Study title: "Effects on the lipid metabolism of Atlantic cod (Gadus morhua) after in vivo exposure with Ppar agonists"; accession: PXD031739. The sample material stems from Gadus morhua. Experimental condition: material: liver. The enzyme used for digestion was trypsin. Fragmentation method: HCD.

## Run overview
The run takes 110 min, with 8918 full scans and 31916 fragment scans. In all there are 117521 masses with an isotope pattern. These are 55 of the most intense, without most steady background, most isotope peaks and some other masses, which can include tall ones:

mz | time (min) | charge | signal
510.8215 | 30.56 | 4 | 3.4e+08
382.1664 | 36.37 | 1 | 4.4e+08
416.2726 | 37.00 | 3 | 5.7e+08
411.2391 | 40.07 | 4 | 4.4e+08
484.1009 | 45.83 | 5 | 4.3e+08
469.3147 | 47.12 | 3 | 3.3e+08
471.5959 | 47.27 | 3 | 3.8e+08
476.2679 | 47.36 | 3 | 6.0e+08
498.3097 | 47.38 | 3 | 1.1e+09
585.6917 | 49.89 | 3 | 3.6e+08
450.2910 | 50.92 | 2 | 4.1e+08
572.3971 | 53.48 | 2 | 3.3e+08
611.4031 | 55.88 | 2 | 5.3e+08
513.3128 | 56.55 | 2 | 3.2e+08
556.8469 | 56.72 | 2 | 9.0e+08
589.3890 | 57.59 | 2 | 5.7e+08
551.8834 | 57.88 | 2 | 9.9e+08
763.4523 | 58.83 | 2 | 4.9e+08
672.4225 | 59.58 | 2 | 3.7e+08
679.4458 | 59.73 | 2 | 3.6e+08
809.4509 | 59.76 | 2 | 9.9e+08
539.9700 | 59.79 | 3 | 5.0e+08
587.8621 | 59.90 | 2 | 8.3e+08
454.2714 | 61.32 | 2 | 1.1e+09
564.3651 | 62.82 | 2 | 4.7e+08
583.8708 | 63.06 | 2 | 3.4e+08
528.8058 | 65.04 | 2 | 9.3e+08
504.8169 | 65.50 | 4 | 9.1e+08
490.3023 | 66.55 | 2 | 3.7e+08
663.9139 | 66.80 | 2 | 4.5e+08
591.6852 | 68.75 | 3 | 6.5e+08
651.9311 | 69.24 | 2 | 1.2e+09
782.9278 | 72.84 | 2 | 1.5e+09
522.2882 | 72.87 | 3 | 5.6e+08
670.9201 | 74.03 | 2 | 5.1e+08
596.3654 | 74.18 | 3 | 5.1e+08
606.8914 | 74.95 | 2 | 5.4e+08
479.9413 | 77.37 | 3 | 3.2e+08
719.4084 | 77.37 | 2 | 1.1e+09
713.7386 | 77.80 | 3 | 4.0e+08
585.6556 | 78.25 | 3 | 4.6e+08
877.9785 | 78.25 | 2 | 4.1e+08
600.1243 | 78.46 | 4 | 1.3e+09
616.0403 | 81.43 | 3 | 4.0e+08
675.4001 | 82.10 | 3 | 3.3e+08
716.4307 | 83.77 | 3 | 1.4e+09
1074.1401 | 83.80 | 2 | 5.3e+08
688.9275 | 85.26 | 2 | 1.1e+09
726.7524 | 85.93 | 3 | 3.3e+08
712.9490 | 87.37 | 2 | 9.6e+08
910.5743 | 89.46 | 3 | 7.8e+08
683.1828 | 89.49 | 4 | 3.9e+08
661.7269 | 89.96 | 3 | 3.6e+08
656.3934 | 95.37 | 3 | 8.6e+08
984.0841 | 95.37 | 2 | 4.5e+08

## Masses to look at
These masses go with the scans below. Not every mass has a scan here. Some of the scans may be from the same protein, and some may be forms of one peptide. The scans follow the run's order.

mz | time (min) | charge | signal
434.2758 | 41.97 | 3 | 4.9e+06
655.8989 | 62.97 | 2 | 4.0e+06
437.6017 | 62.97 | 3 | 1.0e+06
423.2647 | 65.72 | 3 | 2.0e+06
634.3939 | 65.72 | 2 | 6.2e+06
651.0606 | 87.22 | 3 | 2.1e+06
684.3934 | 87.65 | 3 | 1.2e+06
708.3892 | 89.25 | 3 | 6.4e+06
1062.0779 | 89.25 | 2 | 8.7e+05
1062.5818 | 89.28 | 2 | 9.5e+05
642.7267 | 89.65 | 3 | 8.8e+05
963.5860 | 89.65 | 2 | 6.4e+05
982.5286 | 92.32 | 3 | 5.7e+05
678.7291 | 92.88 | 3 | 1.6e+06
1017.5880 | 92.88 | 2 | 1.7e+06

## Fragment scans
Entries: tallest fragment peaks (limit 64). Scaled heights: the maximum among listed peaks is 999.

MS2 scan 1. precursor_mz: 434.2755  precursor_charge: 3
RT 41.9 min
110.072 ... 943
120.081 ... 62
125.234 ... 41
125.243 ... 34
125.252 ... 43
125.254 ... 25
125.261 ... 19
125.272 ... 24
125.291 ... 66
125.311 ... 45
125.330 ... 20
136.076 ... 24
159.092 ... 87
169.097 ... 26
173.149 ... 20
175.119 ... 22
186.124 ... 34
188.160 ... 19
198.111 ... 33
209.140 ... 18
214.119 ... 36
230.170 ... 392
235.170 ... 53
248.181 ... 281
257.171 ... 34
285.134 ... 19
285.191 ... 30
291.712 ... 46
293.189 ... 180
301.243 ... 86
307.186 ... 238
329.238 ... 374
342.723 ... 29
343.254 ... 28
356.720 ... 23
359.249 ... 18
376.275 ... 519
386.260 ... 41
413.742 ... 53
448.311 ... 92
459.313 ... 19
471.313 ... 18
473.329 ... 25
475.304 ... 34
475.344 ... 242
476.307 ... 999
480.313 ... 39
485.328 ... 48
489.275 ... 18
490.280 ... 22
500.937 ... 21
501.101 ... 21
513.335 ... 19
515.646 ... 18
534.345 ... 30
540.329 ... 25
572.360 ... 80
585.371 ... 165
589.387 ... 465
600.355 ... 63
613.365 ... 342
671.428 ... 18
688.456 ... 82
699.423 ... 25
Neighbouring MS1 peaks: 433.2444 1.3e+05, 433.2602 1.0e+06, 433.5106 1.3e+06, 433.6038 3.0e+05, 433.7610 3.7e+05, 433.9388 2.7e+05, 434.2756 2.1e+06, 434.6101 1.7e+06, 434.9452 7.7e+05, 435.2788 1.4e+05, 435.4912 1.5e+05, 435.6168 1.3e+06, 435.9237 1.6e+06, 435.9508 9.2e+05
Top candidate: (tmt)-VFHVNVK(tmt) (secure)
Explained peaks:
376.275: y1
475.344: y2
589.387: y3
688.456: y4
329.238: b1
476.307: b2
613.365: b3
307.186: b3++
356.720: b4++
413.742: b5++
359.249: y1-NH3
572.360: y3-NH3
671.428: y4-NH3
301.243: a1
448.311: a2
585.371: a3
186.124: int. VN-CO
214.119: int. VN
285.134: int. FH
110.072: Imm-H
120.081: Imm-F
230.170: tag ion

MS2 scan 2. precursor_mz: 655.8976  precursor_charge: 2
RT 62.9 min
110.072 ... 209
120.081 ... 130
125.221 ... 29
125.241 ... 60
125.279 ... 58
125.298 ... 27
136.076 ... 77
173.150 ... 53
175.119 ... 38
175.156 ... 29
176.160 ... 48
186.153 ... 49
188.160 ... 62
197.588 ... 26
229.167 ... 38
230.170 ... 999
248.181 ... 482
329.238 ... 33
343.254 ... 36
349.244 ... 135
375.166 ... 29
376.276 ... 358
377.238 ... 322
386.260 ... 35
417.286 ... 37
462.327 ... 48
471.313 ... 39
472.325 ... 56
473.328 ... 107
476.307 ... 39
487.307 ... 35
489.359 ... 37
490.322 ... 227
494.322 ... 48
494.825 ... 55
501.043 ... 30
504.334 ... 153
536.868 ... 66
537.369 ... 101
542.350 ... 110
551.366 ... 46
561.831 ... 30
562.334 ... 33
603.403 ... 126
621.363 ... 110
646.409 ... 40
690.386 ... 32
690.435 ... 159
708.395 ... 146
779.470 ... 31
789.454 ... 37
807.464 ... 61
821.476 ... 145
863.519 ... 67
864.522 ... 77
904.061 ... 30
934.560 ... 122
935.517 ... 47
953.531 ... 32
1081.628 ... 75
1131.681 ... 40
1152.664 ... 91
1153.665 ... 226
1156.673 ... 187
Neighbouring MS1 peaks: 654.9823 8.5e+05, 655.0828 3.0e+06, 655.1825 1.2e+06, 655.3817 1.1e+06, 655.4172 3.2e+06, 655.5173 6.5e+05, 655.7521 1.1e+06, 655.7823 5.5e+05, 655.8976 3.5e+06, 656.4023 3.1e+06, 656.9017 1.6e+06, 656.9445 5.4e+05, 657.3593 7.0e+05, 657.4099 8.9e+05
Top candidate: (tmt)-FLMSVQK(tmt) (secure)
Explained peaks:
376.276: y1
504.334: y2
603.403: y3
690.435: y4
821.476: y5
934.560: y6
377.238: b1
490.322: b2
621.363: b3
708.395: b4
807.464: b5
935.517: b6
487.307: y2-NH3
690.386: b4-H2O
789.454: b5-H2O
349.244: a1
462.327: a2
779.470: a5
120.081: Imm-F
230.170: tag ion

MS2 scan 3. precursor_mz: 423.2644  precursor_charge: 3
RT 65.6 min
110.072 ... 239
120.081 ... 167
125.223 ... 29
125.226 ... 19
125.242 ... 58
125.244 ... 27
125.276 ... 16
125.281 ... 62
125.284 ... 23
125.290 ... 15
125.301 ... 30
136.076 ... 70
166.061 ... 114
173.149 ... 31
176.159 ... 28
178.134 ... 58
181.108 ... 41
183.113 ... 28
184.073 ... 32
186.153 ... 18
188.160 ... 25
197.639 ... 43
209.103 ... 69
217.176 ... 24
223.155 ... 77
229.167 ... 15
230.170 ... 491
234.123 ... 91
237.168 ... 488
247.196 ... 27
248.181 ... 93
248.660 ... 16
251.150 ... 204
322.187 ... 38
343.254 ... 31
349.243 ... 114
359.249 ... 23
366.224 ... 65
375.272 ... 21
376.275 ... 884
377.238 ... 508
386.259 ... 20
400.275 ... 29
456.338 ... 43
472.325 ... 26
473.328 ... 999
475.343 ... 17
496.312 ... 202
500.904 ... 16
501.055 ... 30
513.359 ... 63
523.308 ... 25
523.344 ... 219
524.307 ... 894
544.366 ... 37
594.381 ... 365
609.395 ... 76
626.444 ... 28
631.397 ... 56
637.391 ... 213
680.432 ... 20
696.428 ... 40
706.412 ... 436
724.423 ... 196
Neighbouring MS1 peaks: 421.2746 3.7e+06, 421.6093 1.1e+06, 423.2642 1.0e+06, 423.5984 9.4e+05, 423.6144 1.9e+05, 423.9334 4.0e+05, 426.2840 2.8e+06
Top candidate: (tmt)-FFISAPK(tmt) (secure)
Explained peaks:
376.275: y1
473.328: y2
237.168: y2++
544.366: y3
631.397: y4
377.238: b1
524.307: b2
637.391: b3
724.423: b4
359.249: y1-NH3
706.412: b4-H2O
349.243: a1
496.312: a2
609.395: a3
696.428: a4
120.081: Imm-F
230.170: tag ion

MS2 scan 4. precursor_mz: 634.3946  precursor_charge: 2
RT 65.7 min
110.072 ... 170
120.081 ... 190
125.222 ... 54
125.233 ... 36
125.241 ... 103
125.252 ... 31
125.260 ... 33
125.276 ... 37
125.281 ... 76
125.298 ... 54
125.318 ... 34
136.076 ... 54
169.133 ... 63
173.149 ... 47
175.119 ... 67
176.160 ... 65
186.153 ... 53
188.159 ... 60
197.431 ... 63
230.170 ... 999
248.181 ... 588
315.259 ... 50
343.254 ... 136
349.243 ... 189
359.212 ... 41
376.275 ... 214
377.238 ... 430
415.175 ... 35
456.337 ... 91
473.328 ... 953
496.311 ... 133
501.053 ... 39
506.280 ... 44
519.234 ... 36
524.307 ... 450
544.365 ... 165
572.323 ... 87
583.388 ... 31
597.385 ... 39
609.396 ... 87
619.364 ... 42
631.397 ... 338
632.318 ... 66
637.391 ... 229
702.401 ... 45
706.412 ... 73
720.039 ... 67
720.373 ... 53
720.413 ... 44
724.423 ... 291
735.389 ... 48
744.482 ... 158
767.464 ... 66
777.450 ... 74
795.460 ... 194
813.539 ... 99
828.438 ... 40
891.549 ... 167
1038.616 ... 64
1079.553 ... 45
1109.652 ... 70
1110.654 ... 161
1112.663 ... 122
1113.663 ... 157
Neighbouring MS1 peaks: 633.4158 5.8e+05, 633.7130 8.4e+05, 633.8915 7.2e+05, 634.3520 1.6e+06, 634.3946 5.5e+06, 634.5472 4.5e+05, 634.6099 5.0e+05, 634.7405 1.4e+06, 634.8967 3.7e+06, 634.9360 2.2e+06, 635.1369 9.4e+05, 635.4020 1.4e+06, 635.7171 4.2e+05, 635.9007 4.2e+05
Same neutral mass as scan 3, at another charge and at about the same time. Recurring here: that scan's b1, b2, b3, b4, y1, y2, y3 and y4.
Top candidate: (tmt)-FFISAPK(tmt) (secure)
Explained peaks:
376.275: y1
473.328: y2
544.365: y3
631.397: y4
744.482: y5
891.549: y6
377.238: b1
524.307: b2
637.391: b3
724.423: b4
795.460: b5
706.412: b4-H2O
777.450: b5-H2O
349.243: a1
496.311: a2
609.396: a3
767.464: a5
120.081: Imm-F
230.170: tag ion

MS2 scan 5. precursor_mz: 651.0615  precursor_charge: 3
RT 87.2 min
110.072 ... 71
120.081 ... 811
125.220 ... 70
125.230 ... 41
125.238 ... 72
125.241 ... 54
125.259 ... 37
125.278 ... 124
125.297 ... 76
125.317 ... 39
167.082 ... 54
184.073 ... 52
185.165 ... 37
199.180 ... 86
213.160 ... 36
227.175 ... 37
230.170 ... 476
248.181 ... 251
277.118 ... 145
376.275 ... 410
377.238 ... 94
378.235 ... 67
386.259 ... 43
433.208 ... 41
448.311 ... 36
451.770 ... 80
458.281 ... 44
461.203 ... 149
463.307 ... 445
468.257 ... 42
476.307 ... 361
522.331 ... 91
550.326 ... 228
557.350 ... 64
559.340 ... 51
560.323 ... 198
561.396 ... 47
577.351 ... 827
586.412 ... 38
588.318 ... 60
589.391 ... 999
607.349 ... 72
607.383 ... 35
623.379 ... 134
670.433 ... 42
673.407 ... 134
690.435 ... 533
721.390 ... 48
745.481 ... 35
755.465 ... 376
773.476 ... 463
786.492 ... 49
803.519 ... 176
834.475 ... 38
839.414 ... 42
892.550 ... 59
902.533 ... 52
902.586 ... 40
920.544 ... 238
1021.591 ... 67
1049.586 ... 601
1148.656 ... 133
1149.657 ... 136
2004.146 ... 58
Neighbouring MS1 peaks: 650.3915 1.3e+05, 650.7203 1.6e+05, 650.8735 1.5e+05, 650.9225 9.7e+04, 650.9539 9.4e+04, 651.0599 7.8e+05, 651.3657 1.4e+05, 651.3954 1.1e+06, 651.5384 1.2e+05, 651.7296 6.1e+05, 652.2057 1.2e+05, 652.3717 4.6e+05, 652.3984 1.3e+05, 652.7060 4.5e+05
Top candidate: (tmt)-FVLPSFEVIINSK(tmt) (secure)
Explained peaks:
376.275: y1
463.307: y2
577.351: y3
690.435: y4
803.519: y5
902.586: y6
377.238: b1
476.307: b2
589.391: b3
773.476: b5
920.544: b6
1049.586: b7
1148.656: b8
559.340: y3-H2O
560.323: y3-NH3
673.407: y4-NH3
786.492: y5-NH3
755.465: b5-H2O
902.533: b6-H2O
448.311: a2
561.396: a3
745.481: a5
892.550: a6
1021.591: a7
185.165: int. VL-CO
199.180: int. II-CO
213.160: int. VL
227.175: int. II
277.118: int. FE
461.203: int. PSFE
120.081: Imm-F
230.170: tag ion
1149.657: b8 isotope

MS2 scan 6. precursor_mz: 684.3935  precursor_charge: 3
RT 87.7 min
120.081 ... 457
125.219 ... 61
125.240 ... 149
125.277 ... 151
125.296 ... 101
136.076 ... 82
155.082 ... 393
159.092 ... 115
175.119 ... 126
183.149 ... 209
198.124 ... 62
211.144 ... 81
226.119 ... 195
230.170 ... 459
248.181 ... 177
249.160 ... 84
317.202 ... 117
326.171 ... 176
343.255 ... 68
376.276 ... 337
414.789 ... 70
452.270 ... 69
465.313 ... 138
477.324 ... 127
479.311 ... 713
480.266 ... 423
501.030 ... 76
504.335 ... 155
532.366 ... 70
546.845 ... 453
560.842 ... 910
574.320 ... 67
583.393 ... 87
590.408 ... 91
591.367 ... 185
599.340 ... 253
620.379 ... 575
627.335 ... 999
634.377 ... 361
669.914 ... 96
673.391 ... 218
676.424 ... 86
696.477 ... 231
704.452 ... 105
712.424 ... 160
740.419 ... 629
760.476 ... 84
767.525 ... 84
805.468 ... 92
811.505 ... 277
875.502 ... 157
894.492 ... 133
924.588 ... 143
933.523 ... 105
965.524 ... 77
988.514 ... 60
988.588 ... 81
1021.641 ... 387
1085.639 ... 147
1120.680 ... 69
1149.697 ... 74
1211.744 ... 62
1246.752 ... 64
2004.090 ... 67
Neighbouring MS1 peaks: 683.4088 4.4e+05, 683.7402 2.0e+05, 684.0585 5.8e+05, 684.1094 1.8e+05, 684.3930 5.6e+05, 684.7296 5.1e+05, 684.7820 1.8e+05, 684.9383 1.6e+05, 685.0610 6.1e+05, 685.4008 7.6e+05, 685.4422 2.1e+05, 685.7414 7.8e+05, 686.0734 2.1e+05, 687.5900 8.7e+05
Top candidate: (tmt)-SYFIPGAPLDIM(ox)VLLR as its M+1 isotope (secure)
Explained peaks:
175.119: y1
760.476: y6
875.502: y7
988.588: y8
1085.639: y9
712.424: y13++
317.202: b1
480.266: b2
627.335: b3
740.419: b4
894.492: b6
965.524: b7
583.393: y5-CH4SO
696.477: y6-CH4SO
811.505: y7-CH4SO
924.588: y8-CH4SO
1021.641: y9-CH4SO
1149.697: y11-CH4SO
1246.752: y12-CH4SO
452.270: a2
599.340: a3
226.119: int. PGA
326.171: int. PLD
120.081: Imm-F
136.076: Imm-Y
230.170: tag ion

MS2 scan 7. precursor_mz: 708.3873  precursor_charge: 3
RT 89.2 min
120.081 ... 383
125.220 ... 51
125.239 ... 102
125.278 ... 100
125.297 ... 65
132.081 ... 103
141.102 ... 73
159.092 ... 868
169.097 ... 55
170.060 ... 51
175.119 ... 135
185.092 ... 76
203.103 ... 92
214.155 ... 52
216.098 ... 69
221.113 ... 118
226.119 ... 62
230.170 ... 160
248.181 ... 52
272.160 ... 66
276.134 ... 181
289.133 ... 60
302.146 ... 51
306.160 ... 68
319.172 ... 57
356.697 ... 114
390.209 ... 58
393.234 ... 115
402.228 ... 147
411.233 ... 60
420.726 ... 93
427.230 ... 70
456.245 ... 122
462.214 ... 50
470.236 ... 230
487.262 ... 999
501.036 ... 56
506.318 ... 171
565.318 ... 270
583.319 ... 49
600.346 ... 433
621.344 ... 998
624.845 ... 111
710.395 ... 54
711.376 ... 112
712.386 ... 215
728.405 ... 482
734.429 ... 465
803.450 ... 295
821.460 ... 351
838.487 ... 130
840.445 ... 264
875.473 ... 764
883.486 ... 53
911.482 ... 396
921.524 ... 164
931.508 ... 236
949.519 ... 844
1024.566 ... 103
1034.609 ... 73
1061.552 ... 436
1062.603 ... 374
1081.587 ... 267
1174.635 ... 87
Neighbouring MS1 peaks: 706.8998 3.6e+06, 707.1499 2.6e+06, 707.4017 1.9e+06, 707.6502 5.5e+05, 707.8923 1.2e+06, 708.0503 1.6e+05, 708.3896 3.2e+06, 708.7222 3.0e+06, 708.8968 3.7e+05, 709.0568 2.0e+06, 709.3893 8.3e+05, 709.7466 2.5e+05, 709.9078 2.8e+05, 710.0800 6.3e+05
Top candidate: (tmt)-YLDLSQLWFQLPAGSR (secure)
Explained peaks:
175.119: y1
319.172: y3
390.209: y4
487.262: y5
600.346: y6
728.405: y7
875.473: y8
1061.552: y9
1174.635: y10
393.234: b1
506.318: b2
621.344: b3
734.429: b4
821.460: b5
949.519: b6
1062.603: b7
302.146: y3-NH3
470.236: y5-NH3
583.319: y6-NH3
710.395: y7-H2O
711.376: y7-NH3
803.450: b5-H2O
931.508: b6-H2O
921.524: a6
1034.609: a7
141.102: int. PA-CO
169.097: int. PA
216.098: int. SQ
226.119: int. PAG
276.134: int. FQ
462.214: int. WFQ
120.081: Imm-F
159.092: Imm-W
230.170: tag ion

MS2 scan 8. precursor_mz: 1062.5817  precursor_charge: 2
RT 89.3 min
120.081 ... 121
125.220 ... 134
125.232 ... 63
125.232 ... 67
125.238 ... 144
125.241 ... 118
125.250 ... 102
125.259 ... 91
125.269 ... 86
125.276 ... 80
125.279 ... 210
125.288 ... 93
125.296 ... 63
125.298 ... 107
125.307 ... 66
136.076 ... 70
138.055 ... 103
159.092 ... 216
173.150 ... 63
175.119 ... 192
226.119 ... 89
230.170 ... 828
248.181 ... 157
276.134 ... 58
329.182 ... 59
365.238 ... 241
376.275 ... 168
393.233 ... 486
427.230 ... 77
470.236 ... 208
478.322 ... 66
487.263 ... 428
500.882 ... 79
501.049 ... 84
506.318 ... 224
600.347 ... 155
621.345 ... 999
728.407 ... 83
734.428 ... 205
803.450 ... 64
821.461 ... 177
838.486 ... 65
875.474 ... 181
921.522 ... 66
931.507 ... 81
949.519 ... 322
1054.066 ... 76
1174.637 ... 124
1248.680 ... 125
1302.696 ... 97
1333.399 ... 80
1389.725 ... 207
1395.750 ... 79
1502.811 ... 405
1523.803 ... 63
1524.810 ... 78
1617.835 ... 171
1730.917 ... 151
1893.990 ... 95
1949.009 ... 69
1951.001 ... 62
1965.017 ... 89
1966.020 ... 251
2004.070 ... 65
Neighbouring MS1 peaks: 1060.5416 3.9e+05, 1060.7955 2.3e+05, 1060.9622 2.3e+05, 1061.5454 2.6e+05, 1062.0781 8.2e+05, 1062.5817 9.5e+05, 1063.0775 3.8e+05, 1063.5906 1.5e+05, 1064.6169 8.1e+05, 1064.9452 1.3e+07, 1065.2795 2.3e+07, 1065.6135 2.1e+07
Top candidate: (tmt)-YLDLSQLWFQLPAGSR as its M+1 isotope (secure)
Explained peaks:
175.119: y1
487.263: y5
600.347: y6
728.407: y7
875.474: y8
1174.637: y10
1302.696: y11
1389.725: y12
1502.811: y13
1617.835: y14
1730.917: y15
393.233: b1
506.318: b2
621.345: b3
734.428: b4
821.461: b5
949.519: b6
1248.680: b8
1395.750: b9
1523.803: b10
470.236: y5-NH3
803.450: b5-H2O
931.507: b6-H2O
365.238: a1
478.322: a2
921.522: a6
226.119: int. PAG
276.134: int. FQ
329.182: int. LSQ
120.081: Imm-F
136.076: Imm-Y
159.092: Imm-W
230.170: tag ion
1524.810: b10 isotope

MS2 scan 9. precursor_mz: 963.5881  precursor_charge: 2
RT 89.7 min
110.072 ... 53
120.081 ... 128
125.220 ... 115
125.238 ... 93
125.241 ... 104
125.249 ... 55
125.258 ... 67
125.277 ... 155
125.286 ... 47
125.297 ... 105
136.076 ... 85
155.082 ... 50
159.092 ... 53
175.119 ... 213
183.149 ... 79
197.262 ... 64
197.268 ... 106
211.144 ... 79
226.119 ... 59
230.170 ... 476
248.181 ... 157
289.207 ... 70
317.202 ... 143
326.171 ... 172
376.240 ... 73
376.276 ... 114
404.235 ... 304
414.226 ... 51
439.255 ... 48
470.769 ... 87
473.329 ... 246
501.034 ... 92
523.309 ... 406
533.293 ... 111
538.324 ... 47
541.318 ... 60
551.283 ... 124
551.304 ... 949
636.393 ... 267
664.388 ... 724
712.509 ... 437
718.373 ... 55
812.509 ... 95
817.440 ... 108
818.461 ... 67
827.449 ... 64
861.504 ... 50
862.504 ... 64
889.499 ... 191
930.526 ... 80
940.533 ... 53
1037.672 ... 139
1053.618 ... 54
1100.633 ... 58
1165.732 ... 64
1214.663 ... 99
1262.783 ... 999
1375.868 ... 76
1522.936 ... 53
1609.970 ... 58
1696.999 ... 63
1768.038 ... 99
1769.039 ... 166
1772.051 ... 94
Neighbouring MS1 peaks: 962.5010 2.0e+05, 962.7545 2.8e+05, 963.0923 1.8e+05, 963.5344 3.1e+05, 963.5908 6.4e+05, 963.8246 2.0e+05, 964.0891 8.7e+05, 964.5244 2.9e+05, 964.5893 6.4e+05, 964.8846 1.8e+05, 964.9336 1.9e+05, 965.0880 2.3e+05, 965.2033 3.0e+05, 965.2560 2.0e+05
Top candidate: (tmt)-SSFIPGAPLDIVVLLR (secure)
Explained peaks:
175.119: y1
712.509: y6
1037.672: y9
1165.732: y11
1262.783: y12
1375.868: y13
1522.936: y14
1609.970: y15
317.202: b1
404.235: b2
551.304: b3
664.388: b4
818.461: b6
889.499: b7
1214.663: b10
533.293: b3-H2O
289.207: a1
376.240: a2
523.309: a3
636.393: a4
861.504: a7
155.082: int. PG
183.149: int. IP-CO
211.144: int. IP
226.119: int. PGA
326.171: int. PLD
439.255: int. PLDI
538.324: int. PLDIV
551.283: int. PGAPLD
120.081: Imm-F
230.170: tag ion

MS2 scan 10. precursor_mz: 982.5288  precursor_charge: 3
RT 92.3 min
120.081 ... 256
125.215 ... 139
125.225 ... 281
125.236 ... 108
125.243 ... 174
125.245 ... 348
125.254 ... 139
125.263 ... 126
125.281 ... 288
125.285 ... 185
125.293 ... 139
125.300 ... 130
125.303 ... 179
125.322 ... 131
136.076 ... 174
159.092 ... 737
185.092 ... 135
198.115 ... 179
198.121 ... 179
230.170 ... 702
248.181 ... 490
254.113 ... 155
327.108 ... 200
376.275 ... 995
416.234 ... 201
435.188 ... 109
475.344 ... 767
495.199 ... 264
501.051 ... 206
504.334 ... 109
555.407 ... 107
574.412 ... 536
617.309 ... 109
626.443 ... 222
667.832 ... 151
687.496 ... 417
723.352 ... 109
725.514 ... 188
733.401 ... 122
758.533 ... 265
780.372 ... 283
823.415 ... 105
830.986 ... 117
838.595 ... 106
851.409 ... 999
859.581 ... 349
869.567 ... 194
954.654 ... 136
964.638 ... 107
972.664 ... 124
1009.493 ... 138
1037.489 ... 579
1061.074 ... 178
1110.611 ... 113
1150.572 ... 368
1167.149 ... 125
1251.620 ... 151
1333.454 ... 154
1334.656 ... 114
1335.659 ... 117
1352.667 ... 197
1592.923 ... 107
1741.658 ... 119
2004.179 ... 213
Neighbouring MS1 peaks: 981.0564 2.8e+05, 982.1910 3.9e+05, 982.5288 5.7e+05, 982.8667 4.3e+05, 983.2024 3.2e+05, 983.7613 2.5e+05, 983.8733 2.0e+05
Top candidate: (tmt)-ADGSYGAWITTPSSYWLTALVVK(tmt) as its M+1 isotope (probable)
Explained peaks:
376.275: y1
475.344: y2
574.412: y3
687.496: y4
758.533: y5
859.581: y6
972.664: y7
1592.923: y12
416.234: b2
723.352: b5
780.372: b6
851.409: b7
1037.489: b8
1150.572: b9
1251.620: b10
1352.667: b11
954.654: y7-H2O
1334.656: b11-H2O
823.415: a7
1009.493: a8
185.092: int. PS
435.188: int. PSSY
136.076: Imm-Y
159.092: Imm-W
230.170: tag ion
1335.659: b11-H2O isotope

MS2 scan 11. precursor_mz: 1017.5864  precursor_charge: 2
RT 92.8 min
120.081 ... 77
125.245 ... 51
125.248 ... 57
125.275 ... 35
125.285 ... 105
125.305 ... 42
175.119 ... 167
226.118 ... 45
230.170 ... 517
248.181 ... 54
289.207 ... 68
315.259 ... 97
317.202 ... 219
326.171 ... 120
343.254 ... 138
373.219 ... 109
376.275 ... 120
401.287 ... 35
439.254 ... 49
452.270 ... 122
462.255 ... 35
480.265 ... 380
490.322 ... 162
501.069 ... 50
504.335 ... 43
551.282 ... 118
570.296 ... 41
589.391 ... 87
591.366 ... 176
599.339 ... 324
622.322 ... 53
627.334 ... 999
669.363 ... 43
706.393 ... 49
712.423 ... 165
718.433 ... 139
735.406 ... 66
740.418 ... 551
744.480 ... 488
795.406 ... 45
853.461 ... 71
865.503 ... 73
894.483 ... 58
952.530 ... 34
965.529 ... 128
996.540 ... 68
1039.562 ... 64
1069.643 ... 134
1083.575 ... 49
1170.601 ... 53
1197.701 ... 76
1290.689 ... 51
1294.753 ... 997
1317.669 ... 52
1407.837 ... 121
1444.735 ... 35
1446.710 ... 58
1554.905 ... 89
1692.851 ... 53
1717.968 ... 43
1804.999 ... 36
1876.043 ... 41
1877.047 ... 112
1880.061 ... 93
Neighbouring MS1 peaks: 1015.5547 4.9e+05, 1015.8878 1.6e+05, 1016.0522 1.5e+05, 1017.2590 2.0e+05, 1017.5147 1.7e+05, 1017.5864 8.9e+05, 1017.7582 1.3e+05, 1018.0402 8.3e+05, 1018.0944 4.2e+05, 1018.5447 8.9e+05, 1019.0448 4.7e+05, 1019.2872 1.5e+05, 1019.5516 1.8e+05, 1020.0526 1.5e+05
Top candidate: (tmt)-SYFIPGAPLDIMVLLR (secure)
Explained peaks:
175.119: y1
401.287: y3
744.480: y6
1069.643: y9
1197.701: y11
1294.753: y12
1407.837: y13
1554.905: y14
1717.968: y15
317.202: b1
480.265: b2
627.334: b3
740.418: b4
894.483: b6
965.529: b7
1290.689: b10
462.255: b2-H2O
289.207: a1
452.270: a2
599.339: a3
712.423: a4
226.118: int. PGA
326.171: int. PLD
439.254: int. PLDI
551.282: int. PGAPLD
570.296: int. PLDIM
669.363: int. PLDIMV
120.081: Imm-F
230.170: tag ion
Likely co-fragmented peptide: (tmt)-IFVEFMSVFDSQK(tmt) (2+), giving y1 376.275, b2 490.322, y2 504.335, b3 589.391, y3 591.366, y4 706.393, b4 718.433, y5 853.461, b5 865.503, y6 952.530, b6 996.540, y7 1039.562, b7 1083.575, y8 1170.601, y9 1317.669, b10 1444.735, y10 1446.710, y12 1692.851

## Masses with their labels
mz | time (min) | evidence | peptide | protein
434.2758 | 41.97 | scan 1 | (tmt)-VFHVNVK(tmt) | Uncharacterized protein (A0A8C4Z9U2)
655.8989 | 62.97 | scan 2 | (tmt)-FLMSVQK(tmt) | Uncharacterized protein (A0A8C4Z9U2)
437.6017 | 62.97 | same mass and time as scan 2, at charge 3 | (tmt)-FLMSVQK(tmt) | Uncharacterized protein (A0A8C4Z9U2)
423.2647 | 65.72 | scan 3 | (tmt)-FFISAPK(tmt) | Uncharacterized protein (A0A8C4Z9U2)
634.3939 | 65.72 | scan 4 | (tmt)-FFISAPK(tmt) | Uncharacterized protein (A0A8C4Z9U2)
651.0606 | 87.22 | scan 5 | (tmt)-FVLPSFEVIINSK(tmt) | Uncharacterized protein (A0A8C4Z9U2)
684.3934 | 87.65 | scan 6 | (tmt)-SYFIPGAPLDIM(ox)VLLR as its M+1 isotope | Uncharacterized protein (A0A8C4Z9U2)
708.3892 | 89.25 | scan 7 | (tmt)-YLDLSQLWFQLPAGSR | Uncharacterized protein (A0A8C4Z9U2)
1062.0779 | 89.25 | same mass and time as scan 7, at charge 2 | (tmt)-YLDLSQLWFQLPAGSR | Uncharacterized protein (A0A8C4Z9U2)
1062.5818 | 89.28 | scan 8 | (tmt)-YLDLSQLWFQLPAGSR as its M+1 isotope | Uncharacterized protein (A0A8C4Z9U2)
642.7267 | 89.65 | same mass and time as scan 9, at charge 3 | (tmt)-SSFIPGAPLDIVVLLR | a variant or close relative of Uncharacterized protein (A0A8C4Z9U2)
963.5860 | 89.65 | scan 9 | (tmt)-SSFIPGAPLDIVVLLR | a variant or close relative of Uncharacterized protein (A0A8C4Z9U2)
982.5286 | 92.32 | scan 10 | (tmt)-ADGSYGAWITTPSSYWLTALVVK(tmt) as its M+1 isotope | Uncharacterized protein (A0A8C4Z9U2)
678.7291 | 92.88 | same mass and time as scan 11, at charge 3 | (tmt)-SYFIPGAPLDIMVLLR | Uncharacterized protein (A0A8C4Z9U2)
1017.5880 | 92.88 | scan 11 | (tmt)-SYFIPGAPLDIMVLLR | Uncharacterized protein (A0A8C4Z9U2)

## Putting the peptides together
- Scans 1, 2, 3, 4, 5, 6, 7, 8, 9, 10 and 11: 8 peptides of Uncharacterized protein (A0A8C4Z9U2) or of its close relatives.